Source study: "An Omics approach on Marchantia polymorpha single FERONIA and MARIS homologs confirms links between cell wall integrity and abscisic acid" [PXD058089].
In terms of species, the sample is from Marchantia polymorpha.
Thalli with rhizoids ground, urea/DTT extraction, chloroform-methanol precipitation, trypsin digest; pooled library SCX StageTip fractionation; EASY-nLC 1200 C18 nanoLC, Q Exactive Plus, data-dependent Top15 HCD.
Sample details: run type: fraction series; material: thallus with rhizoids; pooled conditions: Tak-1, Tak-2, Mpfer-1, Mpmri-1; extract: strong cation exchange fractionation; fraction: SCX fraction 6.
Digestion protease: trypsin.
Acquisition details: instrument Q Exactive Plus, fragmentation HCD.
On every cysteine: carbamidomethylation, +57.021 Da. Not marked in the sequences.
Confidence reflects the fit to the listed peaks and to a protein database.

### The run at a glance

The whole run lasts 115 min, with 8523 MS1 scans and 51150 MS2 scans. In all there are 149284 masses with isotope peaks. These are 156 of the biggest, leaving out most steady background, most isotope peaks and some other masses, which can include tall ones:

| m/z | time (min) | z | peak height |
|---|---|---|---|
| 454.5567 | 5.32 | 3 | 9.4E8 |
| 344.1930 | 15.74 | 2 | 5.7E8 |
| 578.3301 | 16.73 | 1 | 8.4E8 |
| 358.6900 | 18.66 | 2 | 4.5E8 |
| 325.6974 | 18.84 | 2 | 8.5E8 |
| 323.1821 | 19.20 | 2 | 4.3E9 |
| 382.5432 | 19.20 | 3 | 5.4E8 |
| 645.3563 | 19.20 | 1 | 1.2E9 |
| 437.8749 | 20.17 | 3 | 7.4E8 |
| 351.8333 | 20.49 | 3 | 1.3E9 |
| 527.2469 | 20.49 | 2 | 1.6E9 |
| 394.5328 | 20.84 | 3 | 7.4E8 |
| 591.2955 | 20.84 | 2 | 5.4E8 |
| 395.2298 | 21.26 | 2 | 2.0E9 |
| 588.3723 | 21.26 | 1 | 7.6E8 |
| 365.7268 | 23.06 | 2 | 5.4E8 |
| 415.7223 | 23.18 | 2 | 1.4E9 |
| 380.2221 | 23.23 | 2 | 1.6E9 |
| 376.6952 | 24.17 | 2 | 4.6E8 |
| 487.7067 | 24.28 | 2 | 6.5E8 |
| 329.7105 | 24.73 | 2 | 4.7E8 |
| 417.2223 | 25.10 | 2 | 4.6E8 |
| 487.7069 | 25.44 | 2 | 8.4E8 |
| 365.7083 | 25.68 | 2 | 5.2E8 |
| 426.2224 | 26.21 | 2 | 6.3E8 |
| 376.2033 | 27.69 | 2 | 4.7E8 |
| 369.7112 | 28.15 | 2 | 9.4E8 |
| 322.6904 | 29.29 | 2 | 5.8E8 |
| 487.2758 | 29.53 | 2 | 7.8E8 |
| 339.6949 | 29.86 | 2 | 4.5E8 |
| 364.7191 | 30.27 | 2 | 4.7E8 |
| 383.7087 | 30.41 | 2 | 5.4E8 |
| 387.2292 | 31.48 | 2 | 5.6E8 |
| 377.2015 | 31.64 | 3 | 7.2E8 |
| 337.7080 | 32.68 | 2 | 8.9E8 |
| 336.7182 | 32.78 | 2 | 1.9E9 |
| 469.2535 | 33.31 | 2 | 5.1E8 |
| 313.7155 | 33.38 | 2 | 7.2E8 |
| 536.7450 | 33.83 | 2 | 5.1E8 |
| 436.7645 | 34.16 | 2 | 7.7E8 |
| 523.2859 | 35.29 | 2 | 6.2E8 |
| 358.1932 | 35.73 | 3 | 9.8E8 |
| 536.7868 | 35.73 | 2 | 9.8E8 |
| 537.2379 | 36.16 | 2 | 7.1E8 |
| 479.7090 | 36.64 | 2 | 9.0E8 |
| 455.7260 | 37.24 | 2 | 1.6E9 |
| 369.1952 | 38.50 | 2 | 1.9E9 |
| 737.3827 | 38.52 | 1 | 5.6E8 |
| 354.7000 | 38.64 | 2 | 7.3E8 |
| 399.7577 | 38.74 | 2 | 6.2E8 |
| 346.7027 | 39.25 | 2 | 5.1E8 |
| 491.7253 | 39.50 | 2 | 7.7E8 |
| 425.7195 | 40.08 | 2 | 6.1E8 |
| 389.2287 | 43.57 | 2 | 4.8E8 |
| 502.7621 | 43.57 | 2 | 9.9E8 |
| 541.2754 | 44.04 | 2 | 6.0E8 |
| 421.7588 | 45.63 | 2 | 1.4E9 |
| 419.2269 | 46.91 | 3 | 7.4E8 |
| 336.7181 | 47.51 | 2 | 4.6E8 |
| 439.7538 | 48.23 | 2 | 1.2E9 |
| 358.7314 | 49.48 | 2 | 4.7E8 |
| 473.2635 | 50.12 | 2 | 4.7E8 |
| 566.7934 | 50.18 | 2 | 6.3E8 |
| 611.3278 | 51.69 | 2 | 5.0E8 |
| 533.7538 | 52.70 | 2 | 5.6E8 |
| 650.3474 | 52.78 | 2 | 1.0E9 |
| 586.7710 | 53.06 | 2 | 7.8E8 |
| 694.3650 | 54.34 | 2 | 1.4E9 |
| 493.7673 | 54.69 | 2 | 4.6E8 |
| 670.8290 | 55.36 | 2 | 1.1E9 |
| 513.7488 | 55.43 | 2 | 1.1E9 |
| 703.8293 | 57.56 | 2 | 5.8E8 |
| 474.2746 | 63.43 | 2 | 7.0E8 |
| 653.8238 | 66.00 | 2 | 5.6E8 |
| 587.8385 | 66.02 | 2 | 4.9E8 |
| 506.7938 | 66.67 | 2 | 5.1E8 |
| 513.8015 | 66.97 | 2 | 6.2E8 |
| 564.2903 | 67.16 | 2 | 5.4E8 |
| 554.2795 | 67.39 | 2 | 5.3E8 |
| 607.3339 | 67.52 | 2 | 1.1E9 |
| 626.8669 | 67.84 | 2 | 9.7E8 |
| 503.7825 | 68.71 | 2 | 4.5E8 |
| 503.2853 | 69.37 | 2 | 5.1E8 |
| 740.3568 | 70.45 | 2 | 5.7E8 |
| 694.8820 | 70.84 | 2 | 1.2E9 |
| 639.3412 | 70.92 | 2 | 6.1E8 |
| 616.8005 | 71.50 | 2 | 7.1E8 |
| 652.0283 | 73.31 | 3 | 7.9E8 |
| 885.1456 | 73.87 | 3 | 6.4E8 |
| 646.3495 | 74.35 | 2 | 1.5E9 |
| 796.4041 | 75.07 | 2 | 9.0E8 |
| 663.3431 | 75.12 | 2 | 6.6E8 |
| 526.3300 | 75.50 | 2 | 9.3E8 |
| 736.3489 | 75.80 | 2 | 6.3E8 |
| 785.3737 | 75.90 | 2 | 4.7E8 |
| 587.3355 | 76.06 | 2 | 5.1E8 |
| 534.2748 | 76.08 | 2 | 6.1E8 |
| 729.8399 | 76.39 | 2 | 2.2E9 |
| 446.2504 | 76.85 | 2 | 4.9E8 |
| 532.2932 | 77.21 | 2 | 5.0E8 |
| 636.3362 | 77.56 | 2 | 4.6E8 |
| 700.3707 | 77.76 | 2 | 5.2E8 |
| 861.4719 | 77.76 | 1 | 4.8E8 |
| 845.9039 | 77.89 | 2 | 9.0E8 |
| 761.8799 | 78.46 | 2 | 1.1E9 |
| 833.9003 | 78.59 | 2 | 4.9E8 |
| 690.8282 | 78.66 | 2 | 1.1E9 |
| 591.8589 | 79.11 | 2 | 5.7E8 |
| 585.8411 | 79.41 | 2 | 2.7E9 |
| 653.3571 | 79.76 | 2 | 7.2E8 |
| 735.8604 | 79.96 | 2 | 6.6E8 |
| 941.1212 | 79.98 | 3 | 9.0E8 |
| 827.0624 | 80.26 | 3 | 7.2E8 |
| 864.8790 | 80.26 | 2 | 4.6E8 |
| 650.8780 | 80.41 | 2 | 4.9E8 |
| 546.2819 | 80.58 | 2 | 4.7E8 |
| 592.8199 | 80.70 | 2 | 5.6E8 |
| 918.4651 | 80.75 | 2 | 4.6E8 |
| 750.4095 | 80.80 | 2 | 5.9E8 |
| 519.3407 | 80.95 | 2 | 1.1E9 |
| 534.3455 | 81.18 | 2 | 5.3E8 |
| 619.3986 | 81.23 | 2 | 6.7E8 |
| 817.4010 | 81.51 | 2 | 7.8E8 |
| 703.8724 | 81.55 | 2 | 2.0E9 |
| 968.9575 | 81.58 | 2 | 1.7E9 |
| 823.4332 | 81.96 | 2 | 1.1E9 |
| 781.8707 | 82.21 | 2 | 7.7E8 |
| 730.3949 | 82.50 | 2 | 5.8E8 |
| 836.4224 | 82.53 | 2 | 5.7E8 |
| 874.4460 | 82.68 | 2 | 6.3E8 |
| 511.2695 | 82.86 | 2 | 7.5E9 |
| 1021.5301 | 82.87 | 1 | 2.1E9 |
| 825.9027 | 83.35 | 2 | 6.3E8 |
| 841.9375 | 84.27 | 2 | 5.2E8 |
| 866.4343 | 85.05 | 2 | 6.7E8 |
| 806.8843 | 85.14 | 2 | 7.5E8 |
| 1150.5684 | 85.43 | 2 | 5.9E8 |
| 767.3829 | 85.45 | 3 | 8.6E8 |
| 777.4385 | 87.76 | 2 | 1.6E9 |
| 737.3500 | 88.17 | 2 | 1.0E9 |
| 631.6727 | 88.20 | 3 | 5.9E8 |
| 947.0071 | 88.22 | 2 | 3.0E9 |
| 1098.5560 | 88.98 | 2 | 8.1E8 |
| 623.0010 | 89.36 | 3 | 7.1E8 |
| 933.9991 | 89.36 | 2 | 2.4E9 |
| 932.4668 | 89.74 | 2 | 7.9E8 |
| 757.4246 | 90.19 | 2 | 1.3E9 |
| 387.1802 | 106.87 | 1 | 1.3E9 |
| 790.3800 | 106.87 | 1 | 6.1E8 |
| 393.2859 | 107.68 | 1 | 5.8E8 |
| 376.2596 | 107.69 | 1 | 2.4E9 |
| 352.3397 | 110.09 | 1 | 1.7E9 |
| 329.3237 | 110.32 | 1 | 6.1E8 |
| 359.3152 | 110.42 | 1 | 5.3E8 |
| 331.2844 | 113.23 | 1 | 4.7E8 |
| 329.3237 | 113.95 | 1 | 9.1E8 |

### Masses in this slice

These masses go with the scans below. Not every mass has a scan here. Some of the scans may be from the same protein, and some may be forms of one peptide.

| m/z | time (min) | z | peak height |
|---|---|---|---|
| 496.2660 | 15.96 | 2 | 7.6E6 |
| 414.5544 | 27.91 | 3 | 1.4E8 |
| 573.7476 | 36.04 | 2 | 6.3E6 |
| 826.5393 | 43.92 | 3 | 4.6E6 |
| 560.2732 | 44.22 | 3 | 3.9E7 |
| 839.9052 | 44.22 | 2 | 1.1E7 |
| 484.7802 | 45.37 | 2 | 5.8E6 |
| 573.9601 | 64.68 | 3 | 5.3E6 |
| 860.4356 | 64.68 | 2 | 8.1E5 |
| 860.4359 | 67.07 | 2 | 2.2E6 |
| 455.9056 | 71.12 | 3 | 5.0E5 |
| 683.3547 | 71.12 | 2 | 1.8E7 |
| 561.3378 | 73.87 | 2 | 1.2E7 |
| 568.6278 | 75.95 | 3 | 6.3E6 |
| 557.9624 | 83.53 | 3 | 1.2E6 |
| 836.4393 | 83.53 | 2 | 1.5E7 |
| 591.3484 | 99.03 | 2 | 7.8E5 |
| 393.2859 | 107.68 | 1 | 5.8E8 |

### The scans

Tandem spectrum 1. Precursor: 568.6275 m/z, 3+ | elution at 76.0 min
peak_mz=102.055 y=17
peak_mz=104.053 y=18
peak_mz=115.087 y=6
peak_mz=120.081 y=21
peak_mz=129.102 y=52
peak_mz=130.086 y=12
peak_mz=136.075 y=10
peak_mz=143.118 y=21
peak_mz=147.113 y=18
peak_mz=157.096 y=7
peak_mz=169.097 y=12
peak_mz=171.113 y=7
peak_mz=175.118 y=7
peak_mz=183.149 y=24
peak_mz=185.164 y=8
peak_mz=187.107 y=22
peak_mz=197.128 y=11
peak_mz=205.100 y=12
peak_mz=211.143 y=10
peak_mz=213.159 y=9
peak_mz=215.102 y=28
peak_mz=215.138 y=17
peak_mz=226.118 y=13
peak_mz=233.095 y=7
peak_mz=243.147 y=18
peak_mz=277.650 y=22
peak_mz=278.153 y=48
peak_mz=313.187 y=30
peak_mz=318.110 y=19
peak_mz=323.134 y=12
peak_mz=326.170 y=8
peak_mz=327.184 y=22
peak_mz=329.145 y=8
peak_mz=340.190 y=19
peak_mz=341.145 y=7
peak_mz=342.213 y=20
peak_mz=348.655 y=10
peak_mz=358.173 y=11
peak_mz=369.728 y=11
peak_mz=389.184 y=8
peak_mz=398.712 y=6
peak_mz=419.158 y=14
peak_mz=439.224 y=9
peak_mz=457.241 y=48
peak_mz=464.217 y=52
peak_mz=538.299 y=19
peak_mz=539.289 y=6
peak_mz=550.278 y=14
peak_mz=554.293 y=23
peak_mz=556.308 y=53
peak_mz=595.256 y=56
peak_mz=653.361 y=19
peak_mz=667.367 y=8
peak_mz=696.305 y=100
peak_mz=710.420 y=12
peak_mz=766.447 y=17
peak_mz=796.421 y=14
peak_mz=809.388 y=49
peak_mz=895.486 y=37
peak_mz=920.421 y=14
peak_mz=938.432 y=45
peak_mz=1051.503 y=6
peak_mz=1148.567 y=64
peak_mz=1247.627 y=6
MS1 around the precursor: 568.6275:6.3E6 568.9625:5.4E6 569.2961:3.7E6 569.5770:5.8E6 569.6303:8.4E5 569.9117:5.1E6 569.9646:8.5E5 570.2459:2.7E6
Interpreted peaks: 147.113 (y1 +K); 278.153 (y2 +M); 464.217 (y4 +GE); 595.256 (y5 +M); 696.305 (y6 +T); 348.655 (y6++); 809.388 (y7 +I); 938.432 (y8 +E); 1148.567 (y10 +PI); 1247.627 (y11 +V); 215.102 (b2 +VD); 329.145 (b3 +N); 457.241 (b4 +K); 556.308 (b5 +V); 653.361 (b6 +P); 327.184 (b6++); 766.447 (b7 +I); 895.486 (b8 +E); 129.102 (y1-H2O); 130.086 (y1-NH3); 389.184 (y3-H2O); 920.421 (y8-H2O); 538.299 (b5-H2O); 187.107 (a2); 183.149 (internal-PI-CO); 197.128 (internal-VP); 205.100 (internal-TM-CO); 211.143 (internal-PI); 215.138 (internal-IT); 233.095 (internal-TM); 243.147 (internal-NK); 318.110 (internal-MGE); 342.213 (internal-NKV); 358.173 (internal-DNK); 419.158 (internal-TMGE); 102.055 (imm E); 104.053 (imm M)
Possible identities:
1. VDNKVPIEITMGEMK, firm, 99%
Source protein: NADP-dependent oxidoreductase domain-containing protein (AXG93_2789s1170, A0A176W814)

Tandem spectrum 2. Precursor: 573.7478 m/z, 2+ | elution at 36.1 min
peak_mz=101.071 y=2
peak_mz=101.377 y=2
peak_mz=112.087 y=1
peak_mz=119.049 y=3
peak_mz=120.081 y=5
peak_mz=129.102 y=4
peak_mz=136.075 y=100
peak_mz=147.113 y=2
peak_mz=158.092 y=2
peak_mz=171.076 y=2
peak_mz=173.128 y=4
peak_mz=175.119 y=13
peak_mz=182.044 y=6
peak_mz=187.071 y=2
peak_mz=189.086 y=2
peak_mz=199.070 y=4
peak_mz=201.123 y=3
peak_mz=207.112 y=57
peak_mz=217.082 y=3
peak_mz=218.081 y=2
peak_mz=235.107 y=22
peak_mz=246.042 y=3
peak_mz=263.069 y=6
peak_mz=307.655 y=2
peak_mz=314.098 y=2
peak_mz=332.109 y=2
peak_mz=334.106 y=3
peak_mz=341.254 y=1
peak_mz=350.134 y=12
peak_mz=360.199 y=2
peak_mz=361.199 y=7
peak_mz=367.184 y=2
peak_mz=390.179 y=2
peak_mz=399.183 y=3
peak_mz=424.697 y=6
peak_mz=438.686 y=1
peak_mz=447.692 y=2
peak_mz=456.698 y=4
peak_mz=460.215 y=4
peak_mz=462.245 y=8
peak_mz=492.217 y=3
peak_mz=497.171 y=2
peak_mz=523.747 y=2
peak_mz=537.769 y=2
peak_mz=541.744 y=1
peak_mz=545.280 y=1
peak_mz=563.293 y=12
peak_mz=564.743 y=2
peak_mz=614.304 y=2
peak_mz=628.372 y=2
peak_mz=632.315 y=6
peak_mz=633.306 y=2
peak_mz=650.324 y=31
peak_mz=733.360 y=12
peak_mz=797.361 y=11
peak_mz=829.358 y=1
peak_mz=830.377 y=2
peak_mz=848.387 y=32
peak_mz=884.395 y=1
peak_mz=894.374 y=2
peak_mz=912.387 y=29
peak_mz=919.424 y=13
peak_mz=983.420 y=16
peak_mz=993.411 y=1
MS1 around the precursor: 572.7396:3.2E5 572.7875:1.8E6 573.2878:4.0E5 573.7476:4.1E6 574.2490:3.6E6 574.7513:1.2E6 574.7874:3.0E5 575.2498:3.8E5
Interpreted peaks: 175.119 (y1 +R); 361.199 (y2 +W); 462.245 (y3 +T); 563.293 (y4 +T); 650.324 (y5 +S); 797.361 (y6 +M(ox)); 399.183 (y6++); 912.387 (y7 +D); 456.698 (y7++); 983.420 (y8 +A); 492.217 (y8++); 235.107 (b2 +YA); 350.134 (b3 +D); 497.171 (b4 +M(ox)); 158.092 (y1-NH3); 545.280 (y4-H2O); 632.315 (y5-H2O); 733.360 (y6-CH4SO); 367.184 (y6-CH4SO++); 390.179 (y6-H2O++); 848.387 (y7-CH4SO); 894.374 (y7-H2O); 424.697 (y7-CH4SO++); 447.692 (y7-H2O++); 919.424 (y8-CH4SO); 460.215 (y8-CH4SO++); 207.112 (a2); 564.743 (p-H2O++); 171.076 (internal-ST-H2O); 187.071 (internal-AD); 189.086 (internal-ST); 263.069 (internal-DM(ox)); 334.106 (internal-ADM(ox)); 112.087 (imm R-NH3); 136.075 (imm Y)
Possible identities:
1. YADM(ox)STTWR, firm, 99%
Source protein: NADP-dependent oxidoreductase domain-containing protein (AXG93_2789s1170, A0A176W814)

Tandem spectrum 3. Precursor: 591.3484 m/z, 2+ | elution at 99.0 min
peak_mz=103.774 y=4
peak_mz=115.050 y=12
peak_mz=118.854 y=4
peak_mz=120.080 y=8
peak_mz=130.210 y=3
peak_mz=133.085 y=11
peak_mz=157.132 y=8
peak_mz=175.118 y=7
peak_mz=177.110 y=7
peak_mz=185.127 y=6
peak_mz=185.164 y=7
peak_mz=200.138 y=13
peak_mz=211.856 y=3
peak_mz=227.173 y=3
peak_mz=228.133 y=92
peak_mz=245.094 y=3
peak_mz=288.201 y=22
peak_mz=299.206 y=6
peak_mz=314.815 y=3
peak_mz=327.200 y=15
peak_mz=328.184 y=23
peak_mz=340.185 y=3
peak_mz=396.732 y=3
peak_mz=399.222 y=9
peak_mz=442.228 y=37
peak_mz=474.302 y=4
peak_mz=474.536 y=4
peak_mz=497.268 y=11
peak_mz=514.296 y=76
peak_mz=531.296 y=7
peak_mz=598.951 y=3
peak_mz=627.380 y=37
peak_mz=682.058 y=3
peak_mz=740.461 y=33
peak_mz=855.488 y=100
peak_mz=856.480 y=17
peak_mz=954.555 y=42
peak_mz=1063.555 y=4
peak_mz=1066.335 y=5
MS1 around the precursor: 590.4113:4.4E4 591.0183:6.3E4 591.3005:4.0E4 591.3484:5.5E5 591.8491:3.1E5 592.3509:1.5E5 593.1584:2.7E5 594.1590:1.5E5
Interpreted peaks: nothing assigned
Possible identities: not identified

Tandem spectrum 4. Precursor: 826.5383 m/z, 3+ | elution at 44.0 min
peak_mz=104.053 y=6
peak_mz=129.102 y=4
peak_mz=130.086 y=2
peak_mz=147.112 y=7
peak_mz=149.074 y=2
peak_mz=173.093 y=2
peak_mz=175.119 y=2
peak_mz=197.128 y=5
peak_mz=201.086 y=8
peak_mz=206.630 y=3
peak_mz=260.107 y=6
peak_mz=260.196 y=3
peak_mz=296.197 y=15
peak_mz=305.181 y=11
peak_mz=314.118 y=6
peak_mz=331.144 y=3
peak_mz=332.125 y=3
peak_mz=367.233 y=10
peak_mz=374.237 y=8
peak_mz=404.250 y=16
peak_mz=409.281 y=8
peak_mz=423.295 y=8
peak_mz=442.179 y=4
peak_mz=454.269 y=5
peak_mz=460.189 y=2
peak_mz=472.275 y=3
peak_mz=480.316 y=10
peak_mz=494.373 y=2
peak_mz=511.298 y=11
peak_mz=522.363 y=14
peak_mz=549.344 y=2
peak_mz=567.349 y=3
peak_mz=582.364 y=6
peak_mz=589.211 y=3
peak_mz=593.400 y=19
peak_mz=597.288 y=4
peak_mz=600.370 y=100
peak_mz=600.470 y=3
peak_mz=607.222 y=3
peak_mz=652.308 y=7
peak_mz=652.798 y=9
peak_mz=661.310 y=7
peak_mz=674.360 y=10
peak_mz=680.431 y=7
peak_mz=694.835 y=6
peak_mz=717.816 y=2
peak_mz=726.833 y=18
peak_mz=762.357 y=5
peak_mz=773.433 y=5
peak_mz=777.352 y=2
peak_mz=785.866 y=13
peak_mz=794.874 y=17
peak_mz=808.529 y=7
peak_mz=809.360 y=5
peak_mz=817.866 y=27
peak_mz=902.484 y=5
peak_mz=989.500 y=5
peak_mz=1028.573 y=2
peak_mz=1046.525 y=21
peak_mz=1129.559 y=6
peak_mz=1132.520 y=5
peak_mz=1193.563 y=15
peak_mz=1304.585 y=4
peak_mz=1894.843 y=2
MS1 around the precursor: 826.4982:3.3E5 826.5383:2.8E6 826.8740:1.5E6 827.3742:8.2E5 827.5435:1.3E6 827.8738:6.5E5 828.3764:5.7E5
Interpreted peaks: nothing assigned
Possible identities: none found

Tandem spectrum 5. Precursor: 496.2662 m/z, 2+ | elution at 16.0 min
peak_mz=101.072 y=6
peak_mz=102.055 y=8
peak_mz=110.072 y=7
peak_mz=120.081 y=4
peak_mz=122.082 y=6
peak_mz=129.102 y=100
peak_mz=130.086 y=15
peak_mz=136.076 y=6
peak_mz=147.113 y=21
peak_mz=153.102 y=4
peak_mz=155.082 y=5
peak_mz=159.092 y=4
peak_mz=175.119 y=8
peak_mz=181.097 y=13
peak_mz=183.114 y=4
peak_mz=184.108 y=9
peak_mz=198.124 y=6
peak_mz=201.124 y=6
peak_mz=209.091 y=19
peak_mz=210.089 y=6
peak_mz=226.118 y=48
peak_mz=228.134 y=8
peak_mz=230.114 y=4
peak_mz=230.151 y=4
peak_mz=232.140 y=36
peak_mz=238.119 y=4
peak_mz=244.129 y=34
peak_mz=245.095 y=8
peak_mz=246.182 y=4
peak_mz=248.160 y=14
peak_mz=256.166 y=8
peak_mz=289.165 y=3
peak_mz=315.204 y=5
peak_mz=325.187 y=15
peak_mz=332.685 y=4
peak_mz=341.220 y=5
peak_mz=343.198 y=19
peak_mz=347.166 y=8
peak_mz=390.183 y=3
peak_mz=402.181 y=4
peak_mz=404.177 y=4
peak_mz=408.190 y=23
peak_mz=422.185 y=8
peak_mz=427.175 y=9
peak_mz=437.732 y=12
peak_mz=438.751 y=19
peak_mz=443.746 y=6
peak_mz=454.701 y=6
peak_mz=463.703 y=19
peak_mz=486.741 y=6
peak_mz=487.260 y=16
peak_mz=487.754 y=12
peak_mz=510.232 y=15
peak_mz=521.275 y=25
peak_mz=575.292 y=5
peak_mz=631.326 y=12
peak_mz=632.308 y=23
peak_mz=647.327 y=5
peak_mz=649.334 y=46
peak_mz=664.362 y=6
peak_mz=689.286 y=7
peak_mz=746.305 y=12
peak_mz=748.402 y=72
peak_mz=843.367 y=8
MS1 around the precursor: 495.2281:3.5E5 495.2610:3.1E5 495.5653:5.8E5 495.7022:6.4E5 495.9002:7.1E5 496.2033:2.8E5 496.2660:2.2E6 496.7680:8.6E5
Interpreted peaks: 147.113 (y1 +K); 248.160 (y2 +T); 408.190 (y3 +C); 521.275 (y4 +L); 649.334 (y5 +Q); 748.402 (y6 +V); 438.751 (y7++ +K); 244.129 (b2 +DK); 343.198 (b3 +V); 129.102 (y1-H2O); 130.086 (y1-NH3); 230.151 (y2-H2O); 390.183 (y3-H2O); 631.326 (y5-H2O); 632.308 (y5-NH3); 226.118 (b2-H2O); 325.187 (b3-H2O); 315.204 (a3); 487.260 (p-H2O++); 487.754 (p-NH3++); 228.134 (internal-VQ); 341.220 (internal-VQL); 402.181 (internal-QLC); 101.072 (imm Q)
Possible identities:
1. DKVQLCTK, tentative, 50%
2. DKVQICTK, tentative, 50%
Mass alone cannot separate the I and L versions.
Source protein: NADP-dependent oxidoreductase domain-containing protein (AXG93_2789s1170, A0A176W814)

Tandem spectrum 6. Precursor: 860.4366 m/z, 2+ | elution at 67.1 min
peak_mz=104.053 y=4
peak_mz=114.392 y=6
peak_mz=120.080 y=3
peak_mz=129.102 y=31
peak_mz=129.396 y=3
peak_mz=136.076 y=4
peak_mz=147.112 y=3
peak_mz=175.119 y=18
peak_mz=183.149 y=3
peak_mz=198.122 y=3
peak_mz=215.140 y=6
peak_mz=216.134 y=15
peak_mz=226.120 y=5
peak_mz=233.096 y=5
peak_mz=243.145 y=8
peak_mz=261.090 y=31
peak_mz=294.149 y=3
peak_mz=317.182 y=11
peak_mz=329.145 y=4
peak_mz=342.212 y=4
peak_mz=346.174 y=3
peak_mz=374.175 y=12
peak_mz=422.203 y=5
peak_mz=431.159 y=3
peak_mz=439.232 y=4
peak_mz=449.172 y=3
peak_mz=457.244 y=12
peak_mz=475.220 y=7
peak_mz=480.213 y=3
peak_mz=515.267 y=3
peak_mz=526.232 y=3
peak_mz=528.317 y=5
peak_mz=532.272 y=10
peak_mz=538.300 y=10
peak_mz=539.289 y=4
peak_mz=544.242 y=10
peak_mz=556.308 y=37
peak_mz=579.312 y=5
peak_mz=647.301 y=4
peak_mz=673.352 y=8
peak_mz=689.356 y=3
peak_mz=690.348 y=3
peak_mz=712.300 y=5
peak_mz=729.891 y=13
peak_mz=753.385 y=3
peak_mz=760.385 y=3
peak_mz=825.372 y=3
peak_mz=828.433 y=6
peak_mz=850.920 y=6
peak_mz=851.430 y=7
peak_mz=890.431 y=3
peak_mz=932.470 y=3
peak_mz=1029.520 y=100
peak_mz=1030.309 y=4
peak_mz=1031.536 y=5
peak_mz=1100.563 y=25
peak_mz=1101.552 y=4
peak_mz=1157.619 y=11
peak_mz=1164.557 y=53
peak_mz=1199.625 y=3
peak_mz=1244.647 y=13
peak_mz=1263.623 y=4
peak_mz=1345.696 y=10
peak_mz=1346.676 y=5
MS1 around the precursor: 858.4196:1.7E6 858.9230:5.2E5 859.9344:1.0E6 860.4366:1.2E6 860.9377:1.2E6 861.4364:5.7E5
Against scan 1, the neutral mass is about 16.00 Da heavier. Recurring here: that scan's b3, b4, b5 and y1. Shifted by that mass: scan 1's y2 to 294.149, y4 to 480.213, y6 to 712.300, y7 to 825.372, y10 to 1164.557.
Interpreted peaks: 147.112 (y1 +K); 294.149 (y2 +M(ox)); 480.213 (y4 +GE); 712.300 (y6 +TM); 825.372 (y7 +I); 1164.557 (y10 +PIE); 1263.623 (y11 +V); 753.385 (y13++ +NK); 329.145 (b3 +VDN); 457.244 (b4 +K); 556.308 (b5 +V); 129.102 (y1-H2O); 890.431 (y8-CH4SO); 1100.563 (y10-CH4SO); 1199.625 (y11-CH4SO); 439.232 (b4-H2O); 538.300 (b5-H2O); 539.289 (b5-NH3); 528.317 (a5); 828.433 (p-CH4SO++); 851.430 (p-H2O++); 342.212 (internal-NKV); 104.053 (imm M)
Possible identities:
1. VDNKVPIEITMGEM(ox)K, firm, 98%
Source protein: NADP-dependent oxidoreductase domain-containing protein (AXG93_2789s1170, A0A176W814)
Probable second peptide in the scan: MEITSKPTALDEIDR, 2+, precursor 859.94. Ions: 175.119 (y1); 261.090 (b2); 374.175 (b3); 475.220 (b4); 532.272 (y4); 647.301 (y5); 690.348 (b6); 760.385 (y6); 932.470 (y8); 1029.520 (y9); 1157.619 (y10); 1244.647 (y11); 1345.696 (y12)

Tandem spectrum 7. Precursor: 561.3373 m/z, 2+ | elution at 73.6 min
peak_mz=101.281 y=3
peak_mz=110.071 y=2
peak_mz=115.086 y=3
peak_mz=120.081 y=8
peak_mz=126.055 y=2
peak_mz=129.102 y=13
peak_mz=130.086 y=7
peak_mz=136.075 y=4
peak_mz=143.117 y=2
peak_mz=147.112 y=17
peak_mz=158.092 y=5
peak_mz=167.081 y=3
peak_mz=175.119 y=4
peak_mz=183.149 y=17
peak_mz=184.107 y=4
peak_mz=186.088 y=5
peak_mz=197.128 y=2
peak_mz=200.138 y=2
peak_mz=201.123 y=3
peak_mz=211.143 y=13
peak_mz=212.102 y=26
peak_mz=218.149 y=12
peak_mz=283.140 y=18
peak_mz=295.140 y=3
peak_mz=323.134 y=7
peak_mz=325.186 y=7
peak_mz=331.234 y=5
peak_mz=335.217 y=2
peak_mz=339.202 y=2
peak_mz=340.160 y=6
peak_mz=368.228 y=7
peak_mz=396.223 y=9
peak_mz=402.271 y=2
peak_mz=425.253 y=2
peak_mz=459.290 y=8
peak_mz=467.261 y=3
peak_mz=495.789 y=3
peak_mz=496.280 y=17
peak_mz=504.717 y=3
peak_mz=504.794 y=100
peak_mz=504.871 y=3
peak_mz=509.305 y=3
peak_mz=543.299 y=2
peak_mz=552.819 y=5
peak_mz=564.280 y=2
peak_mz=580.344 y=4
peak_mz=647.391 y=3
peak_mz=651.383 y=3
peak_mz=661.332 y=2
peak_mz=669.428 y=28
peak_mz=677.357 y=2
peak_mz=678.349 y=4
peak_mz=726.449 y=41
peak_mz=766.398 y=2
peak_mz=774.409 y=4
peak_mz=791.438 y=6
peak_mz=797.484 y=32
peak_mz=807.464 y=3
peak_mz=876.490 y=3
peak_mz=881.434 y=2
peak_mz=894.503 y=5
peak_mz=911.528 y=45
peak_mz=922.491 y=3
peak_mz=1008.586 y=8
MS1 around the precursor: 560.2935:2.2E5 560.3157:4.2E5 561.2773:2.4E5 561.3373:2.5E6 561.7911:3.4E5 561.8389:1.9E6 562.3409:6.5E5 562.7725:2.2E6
Interpreted peaks: 147.112 (y1 +K); 218.149 (y2 +A); 331.234 (y3 +L); 402.271 (y4 +A); 459.290 (y5 +G); 669.428 (y7 +PL); 335.217 (y7++); 726.449 (y8 +G); 797.484 (y9 +A); 911.528 (y10 +N); 1008.586 (y11 +P); 504.794 (y11++); 211.143 (b2 +LP); 325.186 (b3 +N); 396.223 (b4 +A); 791.438 (b9); 129.102 (y1-H2O); 130.086 (y1-NH3); 200.138 (y2-H2O); 201.123 (y2-NH3); 894.503 (y10-NH3); 496.280 (y11-NH3++); 774.409 (b9-NH3); 183.149 (a2); 368.228 (a4); 552.819 (p-NH3++); 158.092 (internal-NA-CO); 184.107 (internal-PN-CO); 186.088 (internal-NA); 212.102 (internal-PN); 283.140 (internal-PNA); 339.202 (internal-AGPL); 340.160 (internal-PNAG)
Possible identities:
1. LPNAGPLGALAK, firm, 99%
Source protein: Prohibitin (Mp_1g10410, A0AAF6ANM8)

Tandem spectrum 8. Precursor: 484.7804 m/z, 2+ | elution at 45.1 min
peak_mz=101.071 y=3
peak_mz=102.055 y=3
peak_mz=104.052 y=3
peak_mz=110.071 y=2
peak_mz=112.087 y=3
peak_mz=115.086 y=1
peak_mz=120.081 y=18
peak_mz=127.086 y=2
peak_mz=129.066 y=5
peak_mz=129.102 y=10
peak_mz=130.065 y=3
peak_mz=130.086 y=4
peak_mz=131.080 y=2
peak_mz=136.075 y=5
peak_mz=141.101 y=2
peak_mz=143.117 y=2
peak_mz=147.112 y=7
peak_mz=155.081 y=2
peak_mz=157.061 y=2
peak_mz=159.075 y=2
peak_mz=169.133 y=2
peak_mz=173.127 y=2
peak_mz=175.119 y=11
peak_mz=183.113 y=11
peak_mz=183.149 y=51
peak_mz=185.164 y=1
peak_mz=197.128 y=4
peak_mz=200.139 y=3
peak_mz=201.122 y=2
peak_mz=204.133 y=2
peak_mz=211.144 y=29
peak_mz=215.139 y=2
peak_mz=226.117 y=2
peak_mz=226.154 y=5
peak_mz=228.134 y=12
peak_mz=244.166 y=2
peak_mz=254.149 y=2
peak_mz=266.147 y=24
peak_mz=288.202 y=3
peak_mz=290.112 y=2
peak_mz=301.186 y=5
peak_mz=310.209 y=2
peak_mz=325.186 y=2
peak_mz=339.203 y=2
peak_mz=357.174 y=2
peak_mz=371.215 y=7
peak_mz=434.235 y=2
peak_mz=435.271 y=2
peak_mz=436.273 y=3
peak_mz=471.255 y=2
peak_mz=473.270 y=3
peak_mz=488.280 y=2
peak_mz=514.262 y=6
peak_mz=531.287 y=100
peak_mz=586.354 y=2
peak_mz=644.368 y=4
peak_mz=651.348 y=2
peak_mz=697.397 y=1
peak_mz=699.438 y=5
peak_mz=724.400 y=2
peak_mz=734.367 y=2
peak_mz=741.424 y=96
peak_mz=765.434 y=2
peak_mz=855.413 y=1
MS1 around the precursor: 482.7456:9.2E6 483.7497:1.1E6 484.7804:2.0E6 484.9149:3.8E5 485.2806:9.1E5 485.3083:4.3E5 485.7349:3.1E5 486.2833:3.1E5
Interpreted peaks: 175.119 (y1 +R); 434.235 (y4 +GTT); 531.287 (y5 +P); 266.147 (y5++); 644.368 (y6 +I); 741.424 (y7 +P); 371.215 (y7++); 129.066 (b2 +GA); 228.134 (b3 +V); 325.186 (b4 +P); 514.262 (y5-NH3); 724.400 (y7-NH3); 101.071 (a2); 200.139 (a3); 127.086 (internal-PG-CO); 131.080 (internal-GT-CO); 155.081 (internal-PG); 159.075 (internal-GT); 169.133 (internal-VP-CO); 183.149 (internal-PI-CO); 197.128 (internal-VP); 211.144 (internal-PI); 310.209 (internal-VPI); 357.174 (internal-PGTT); 112.087 (imm R-NH3)
Possible identities:
1. GAVPIPGTTR, firm, 99%
Source protein: NADP-dependent oxidoreductase domain-containing protein (AXG93_2789s1170, A0A176W814)

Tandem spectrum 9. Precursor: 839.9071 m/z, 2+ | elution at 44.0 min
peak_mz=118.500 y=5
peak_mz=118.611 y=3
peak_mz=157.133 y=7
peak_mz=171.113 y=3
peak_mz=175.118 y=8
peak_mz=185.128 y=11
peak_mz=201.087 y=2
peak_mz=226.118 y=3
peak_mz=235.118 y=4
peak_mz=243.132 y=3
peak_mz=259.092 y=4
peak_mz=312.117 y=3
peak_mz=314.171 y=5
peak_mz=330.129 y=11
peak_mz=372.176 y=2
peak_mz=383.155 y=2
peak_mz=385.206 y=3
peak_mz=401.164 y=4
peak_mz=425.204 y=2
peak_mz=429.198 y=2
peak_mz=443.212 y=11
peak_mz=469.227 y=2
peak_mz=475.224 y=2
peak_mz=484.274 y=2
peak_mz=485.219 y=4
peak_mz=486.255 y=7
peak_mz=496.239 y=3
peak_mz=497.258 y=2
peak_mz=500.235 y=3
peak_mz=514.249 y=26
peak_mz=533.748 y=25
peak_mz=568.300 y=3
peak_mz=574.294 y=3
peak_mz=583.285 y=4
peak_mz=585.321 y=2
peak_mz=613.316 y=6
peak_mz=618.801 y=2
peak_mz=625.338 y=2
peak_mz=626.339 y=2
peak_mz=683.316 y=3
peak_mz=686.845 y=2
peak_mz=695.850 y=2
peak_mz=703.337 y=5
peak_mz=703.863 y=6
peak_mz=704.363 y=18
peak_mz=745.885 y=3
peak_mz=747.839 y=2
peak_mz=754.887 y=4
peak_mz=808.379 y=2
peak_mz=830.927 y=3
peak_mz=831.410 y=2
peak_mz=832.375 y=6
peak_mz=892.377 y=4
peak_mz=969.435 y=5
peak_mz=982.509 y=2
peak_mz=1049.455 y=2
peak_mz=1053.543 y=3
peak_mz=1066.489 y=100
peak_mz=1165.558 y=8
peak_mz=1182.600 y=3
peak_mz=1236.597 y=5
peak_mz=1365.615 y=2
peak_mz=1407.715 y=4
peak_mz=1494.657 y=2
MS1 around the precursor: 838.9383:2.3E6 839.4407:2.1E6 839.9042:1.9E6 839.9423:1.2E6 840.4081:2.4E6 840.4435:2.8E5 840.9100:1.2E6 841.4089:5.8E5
Interpreted peaks: 175.118 (y1 +R); 475.224 (y4 +QGD); 574.294 (y5 +V); 703.337 (y6 +E); 832.375 (y7 +E); 969.435 (y8 +H); 485.219 (y8++); 1066.489 (y9 +P); 533.748 (y9++); 1165.558 (y10 +V); 583.285 (y10++); 1236.597 (y11 +A); 618.801 (y11++); 683.316 (y12++ +E); 747.839 (y13++ +E); 185.128 (b2 +AL); 314.171 (b3 +E); 443.212 (b4 +E); 514.249 (b5 +A); 613.316 (b6 +V); 1049.455 (y9-NH3); 425.204 (b4-H2O); 496.239 (b5-H2O); 157.133 (a2); 486.255 (a5); 585.321 (a6); 171.113 (internal-AV); 201.087 (internal-EA); 235.118 (internal-PH); 243.132 (internal-LE); 259.092 (internal-EE); 312.117 (internal-EEA-H2O); 330.129 (internal-EEA); 372.176 (internal-LEE); 429.198 (internal-EEAV)
Possible identities:
1. ALEEAVPHEEVQGDR, firm, 99%
Source protein: NADP-dependent oxidoreductase domain-containing protein (AXG93_2789s1170, A0A176W814)

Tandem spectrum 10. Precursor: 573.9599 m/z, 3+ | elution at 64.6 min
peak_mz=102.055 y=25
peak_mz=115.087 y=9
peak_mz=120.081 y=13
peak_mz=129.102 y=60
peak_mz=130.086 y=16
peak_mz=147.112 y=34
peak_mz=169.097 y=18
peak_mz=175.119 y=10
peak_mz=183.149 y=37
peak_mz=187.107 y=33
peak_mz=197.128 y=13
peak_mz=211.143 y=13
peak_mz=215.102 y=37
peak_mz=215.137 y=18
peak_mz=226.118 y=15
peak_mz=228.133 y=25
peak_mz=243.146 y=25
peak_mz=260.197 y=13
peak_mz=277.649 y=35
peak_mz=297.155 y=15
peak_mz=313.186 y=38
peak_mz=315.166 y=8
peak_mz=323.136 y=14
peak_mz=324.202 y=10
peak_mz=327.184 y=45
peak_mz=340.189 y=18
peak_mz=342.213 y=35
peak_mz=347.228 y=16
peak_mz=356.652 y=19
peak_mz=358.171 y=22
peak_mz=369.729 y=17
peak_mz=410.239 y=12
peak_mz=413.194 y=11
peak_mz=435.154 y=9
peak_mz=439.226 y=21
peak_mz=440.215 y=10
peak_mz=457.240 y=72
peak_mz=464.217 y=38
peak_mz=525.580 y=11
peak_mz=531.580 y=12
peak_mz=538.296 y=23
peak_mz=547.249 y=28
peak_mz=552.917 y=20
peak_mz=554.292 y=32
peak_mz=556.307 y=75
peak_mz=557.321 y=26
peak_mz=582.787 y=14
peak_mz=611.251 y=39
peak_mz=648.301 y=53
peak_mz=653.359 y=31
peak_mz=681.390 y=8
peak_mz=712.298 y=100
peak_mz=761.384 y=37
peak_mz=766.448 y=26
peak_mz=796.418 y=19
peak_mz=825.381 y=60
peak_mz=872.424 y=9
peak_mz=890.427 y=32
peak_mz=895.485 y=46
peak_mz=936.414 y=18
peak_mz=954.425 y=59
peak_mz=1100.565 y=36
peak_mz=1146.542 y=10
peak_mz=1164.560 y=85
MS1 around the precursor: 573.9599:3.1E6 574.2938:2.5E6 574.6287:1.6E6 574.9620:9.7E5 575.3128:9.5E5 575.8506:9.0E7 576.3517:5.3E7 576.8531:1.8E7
The same neutral mass as scan 6, at another charge, but 2 min earlier. A modification may sit on another residue here, which would move the fragments between the two sites. Recurring here: scan 6's b4, b5, y1, y6, y7 and y10.
Interpreted peaks: 147.112 (y1 +K); 464.217 (y4 +GEM); 611.251 (y5 +M(ox)); 712.298 (y6 +T); 356.652 (y6++); 825.381 (y7 +I); 413.194 (y7++); 954.425 (y8 +E); 1164.560 (y10 +PI); 582.787 (y10++); 215.102 (b2 +VD); 457.240 (b4 +NK); 556.307 (b5 +V); 653.359 (b6 +P); 327.184 (b6++); 766.448 (b7 +I); 895.485 (b8 +E); 129.102 (y1-H2O); 130.086 (y1-NH3); 547.249 (y5-CH4SO); 648.301 (y6-CH4SO); 761.384 (y7-CH4SO); 890.427 (y8-CH4SO); 936.414 (y8-H2O); 1100.565 (y10-CH4SO); 1146.542 (y10-H2O); 439.226 (b4-H2O); 440.215 (b4-NH3); 538.296 (b5-H2O); 187.107 (a2); 183.149 (internal-PI-CO); 197.128 (internal-VP); 211.143 (internal-PI); 215.137 (internal-IT); 243.146 (internal-NK); 342.213 (internal-NKV); 358.171 (internal-DNK); 435.154 (internal-TM(ox)GE); 102.055 (imm E)
Possible identities:
1. VDNKVPIEITM(ox)GEMK, good, 95%
Source protein: NADP-dependent oxidoreductase domain-containing protein (AXG93_2789s1170, A0A176W814)

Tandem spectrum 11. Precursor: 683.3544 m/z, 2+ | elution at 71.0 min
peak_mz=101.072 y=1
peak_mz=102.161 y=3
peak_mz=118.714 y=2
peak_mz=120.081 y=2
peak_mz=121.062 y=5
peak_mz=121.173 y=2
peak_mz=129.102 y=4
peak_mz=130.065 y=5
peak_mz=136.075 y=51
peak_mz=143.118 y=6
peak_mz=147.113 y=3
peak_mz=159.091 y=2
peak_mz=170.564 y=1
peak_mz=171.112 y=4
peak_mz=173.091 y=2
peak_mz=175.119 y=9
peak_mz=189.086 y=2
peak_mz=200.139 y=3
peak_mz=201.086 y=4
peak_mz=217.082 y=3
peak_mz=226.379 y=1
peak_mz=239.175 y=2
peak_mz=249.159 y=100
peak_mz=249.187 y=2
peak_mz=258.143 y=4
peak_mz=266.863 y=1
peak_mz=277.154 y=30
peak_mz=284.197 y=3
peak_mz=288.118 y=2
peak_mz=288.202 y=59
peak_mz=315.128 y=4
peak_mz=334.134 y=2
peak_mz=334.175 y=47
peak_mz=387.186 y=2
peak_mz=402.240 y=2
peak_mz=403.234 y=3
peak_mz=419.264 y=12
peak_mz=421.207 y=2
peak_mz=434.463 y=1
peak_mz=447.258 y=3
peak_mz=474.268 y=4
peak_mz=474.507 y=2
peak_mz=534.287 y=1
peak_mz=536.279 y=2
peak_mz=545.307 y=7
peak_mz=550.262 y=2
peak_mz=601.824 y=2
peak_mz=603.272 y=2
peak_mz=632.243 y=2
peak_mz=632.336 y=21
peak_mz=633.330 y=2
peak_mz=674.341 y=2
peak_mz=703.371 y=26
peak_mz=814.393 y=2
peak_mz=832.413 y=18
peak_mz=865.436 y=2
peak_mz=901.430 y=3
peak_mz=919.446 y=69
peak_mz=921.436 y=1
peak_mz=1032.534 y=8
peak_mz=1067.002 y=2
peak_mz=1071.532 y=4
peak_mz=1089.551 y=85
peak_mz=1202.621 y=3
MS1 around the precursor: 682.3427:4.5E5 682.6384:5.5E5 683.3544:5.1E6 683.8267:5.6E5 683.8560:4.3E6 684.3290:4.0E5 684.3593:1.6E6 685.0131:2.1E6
Interpreted peaks: 175.119 (y1 +R); 288.202 (y2 +I); 474.268 (y4 +AD); 545.307 (y5 +A); 632.336 (y6 +S); 703.371 (y7 +A); 832.413 (y8 +E); 919.446 (y9 +S); 1032.534 (y10 +L); 1089.551 (y11 +G); 601.824 (y12++ +I); 277.154 (b2 +YI); 334.175 (b3 +G); 447.258 (b4 +L); 534.287 (b5 +S); 901.430 (y9-H2O); 1071.532 (y11-H2O); 536.279 (y11-H2O++); 249.159 (a2); 419.264 (a4); 674.341 (p-H2O++); 143.118 (internal-IG-CO); 171.112 (internal-IG); 173.091 (internal-EA-CO); 189.086 (internal-SE-CO); 201.086 (internal-EA); 217.082 (internal-SE); 258.143 (internal-GLS); 284.197 (internal-IGL); 288.118 (internal-SEA); 387.186 (internal-GLSE); 136.075 (imm Y)
Possible identities:
1. YIGLSEASAADIR, firm, 99%
Source protein: NADP-dependent oxidoreductase domain-containing protein (AXG93_2789s1170, A0A176W814)

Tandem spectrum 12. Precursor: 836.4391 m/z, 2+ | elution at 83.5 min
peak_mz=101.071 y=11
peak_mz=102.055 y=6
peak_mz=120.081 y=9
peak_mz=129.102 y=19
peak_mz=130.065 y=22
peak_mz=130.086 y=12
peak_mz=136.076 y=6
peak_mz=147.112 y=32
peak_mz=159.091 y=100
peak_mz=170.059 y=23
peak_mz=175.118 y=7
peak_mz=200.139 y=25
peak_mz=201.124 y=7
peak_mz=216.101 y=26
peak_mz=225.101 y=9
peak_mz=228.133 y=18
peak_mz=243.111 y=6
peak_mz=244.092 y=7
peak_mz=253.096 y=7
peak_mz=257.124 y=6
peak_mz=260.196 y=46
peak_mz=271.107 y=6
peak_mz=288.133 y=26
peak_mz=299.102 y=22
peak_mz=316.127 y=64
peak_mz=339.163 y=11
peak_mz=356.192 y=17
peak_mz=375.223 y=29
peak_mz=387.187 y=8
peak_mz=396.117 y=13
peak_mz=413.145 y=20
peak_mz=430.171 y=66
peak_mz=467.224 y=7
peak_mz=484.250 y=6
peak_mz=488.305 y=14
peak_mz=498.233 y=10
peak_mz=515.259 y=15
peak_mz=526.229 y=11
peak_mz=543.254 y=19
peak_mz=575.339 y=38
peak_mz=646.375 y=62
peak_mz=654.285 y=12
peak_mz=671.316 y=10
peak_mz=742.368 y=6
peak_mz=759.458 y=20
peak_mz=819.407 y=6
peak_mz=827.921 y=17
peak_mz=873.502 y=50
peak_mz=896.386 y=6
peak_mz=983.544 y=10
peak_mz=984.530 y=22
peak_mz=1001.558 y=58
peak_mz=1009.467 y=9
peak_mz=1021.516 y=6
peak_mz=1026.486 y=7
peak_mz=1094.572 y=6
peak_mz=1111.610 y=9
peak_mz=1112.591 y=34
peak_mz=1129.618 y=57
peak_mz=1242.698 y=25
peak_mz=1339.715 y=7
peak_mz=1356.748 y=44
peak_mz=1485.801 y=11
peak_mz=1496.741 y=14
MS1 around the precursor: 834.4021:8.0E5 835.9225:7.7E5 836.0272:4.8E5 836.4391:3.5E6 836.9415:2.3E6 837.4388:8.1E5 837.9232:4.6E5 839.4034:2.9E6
Interpreted peaks: 147.112 (y1 +K); 260.196 (y2 +I); 375.223 (y3 +D); 488.305 (y4 +L); 575.339 (y5 +S); 646.375 (y6 +A); 759.458 (y7 +I); 873.502 (y8 +N); 1001.558 (y9 +Q); 1129.618 (y10 +Q); 1242.698 (y11 +L); 1356.748 (y12 +N); 316.127 (b2 +WE); 430.171 (b3 +N); 543.254 (b4 +L); 671.316 (b5 +Q); 129.102 (y1-H2O); 130.086 (y1-NH3); 983.544 (y9-H2O); 984.530 (y9-NH3); 1111.610 (y10-H2O); 1112.591 (y10-NH3); 1339.715 (y12-NH3); 413.145 (b3-NH3); 526.229 (b4-NH3); 654.285 (b5-NH3); 896.386 (b7-NH3); 1009.467 (b8-NH3); 288.133 (a2); 515.259 (a4); 827.921 (p-NH3++); 200.139 (internal-NL-CO); 201.124 (internal-SL); 228.133 (internal-NL); 244.092 (internal-EN); 257.124 (internal-QQ); 356.192 (internal-NLQ); 387.187 (internal-ASLD); 484.250 (internal-NLQQ); 101.071 (imm Q); 102.055 (imm E); 159.091 (imm W)
Possible identities:
1. WENLQQNIASLDIK, firm, 99%
Source protein: NADP-dependent oxidoreductase domain-containing protein (AXG93_2789s1170, A0A176W814)

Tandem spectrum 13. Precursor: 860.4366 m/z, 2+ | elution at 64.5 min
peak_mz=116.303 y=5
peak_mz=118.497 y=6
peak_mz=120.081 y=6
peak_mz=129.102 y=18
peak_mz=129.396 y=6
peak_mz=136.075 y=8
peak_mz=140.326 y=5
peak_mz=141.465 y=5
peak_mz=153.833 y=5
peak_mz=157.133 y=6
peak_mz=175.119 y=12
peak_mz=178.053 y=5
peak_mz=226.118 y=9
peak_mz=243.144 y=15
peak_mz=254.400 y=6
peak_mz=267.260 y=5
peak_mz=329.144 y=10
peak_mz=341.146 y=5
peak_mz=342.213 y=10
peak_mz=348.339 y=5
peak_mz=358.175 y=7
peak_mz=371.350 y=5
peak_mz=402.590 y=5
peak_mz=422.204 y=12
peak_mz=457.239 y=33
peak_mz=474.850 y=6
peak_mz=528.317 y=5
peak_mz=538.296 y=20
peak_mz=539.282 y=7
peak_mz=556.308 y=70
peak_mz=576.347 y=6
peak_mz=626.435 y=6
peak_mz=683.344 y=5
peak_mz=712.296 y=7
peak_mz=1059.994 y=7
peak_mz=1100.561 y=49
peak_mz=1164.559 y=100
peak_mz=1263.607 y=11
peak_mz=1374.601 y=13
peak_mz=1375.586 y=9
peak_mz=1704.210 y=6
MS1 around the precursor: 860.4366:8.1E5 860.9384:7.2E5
Same precursor as scan 6, but 3 min earlier. Shared peaks include scan 6's b3, b4, b5, y6 and y10.
Interpreted peaks: 712.296 (y6); 1164.559 (y10); 329.144 (b3 +VDN); 457.239 (b4 +K); 556.308 (b5 +V); 129.102 (y1-H2O); 1100.561 (y10-CH4SO); 538.296 (b5-H2O); 539.282 (b5-NH3); 243.144 (internal-NK); 342.213 (internal-NKV)
Possible identities:
1. VDNKVPIEITMGEM(ox)K, tentative, 50%
2. VDNKVPIEITM(ox)GEMK, speculative, 35%
The peaks do not settle the modification site.
Source protein: NADP-dependent oxidoreductase domain-containing protein (AXG93_2789s1170, A0A176W814)

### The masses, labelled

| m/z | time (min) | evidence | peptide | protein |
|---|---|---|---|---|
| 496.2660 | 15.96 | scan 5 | DKVQLCTK (I or L uncertain) | NADP-dependent oxidoreductase domain-containing protein (A0A176W814) |
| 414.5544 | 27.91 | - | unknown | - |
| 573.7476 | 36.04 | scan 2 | YADM(ox)STTWR | NADP-dependent oxidoreductase domain-containing protein (A0A176W814) |
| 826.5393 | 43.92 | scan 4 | unknown | - |
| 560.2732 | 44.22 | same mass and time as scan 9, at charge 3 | ALEEAVPHEEVQGDR | NADP-dependent oxidoreductase domain-containing protein (A0A176W814) |
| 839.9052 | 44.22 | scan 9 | ALEEAVPHEEVQGDR | NADP-dependent oxidoreductase domain-containing protein (A0A176W814) |
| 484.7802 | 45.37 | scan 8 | GAVPIPGTTR | NADP-dependent oxidoreductase domain-containing protein (A0A176W814) |
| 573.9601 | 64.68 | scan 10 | VDNKVPIEITM(ox)GEMK | NADP-dependent oxidoreductase domain-containing protein (A0A176W814) |
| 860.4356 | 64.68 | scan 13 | VDNKVPIEITMGEM(ox)K (site uncertain) | NADP-dependent oxidoreductase domain-containing protein (A0A176W814) |
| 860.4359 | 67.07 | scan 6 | VDNKVPIEITMGEM(ox)K | NADP-dependent oxidoreductase domain-containing protein (A0A176W814) |
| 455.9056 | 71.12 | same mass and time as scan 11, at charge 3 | YIGLSEASAADIR | NADP-dependent oxidoreductase domain-containing protein (A0A176W814) |
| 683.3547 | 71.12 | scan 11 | YIGLSEASAADIR | NADP-dependent oxidoreductase domain-containing protein (A0A176W814) |
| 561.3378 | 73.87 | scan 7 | LPNAGPLGALAK | Prohibitin (A0AAF6ANM8) |
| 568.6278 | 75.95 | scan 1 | VDNKVPIEITMGEMK | NADP-dependent oxidoreductase domain-containing protein (A0A176W814) |
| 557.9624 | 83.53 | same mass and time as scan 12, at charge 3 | WENLQQNIASLDIK | NADP-dependent oxidoreductase domain-containing protein (A0A176W814) |
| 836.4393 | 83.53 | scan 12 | WENLQQNIASLDIK | NADP-dependent oxidoreductase domain-containing protein (A0A176W814) |
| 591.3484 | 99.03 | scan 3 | unknown | - |
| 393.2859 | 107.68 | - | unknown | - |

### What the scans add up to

- Scans 1, 2, 5, 6, 8, 9, 10, 11, 12 and 13: 7 peptides of NADP-dependent oxidoreductase domain-containing protein (AXG93_2789s1170, A0A176W814). These scans cover residues 77-84, 127-141, 151-163, 269-292 and 300-323 of its 338 residues.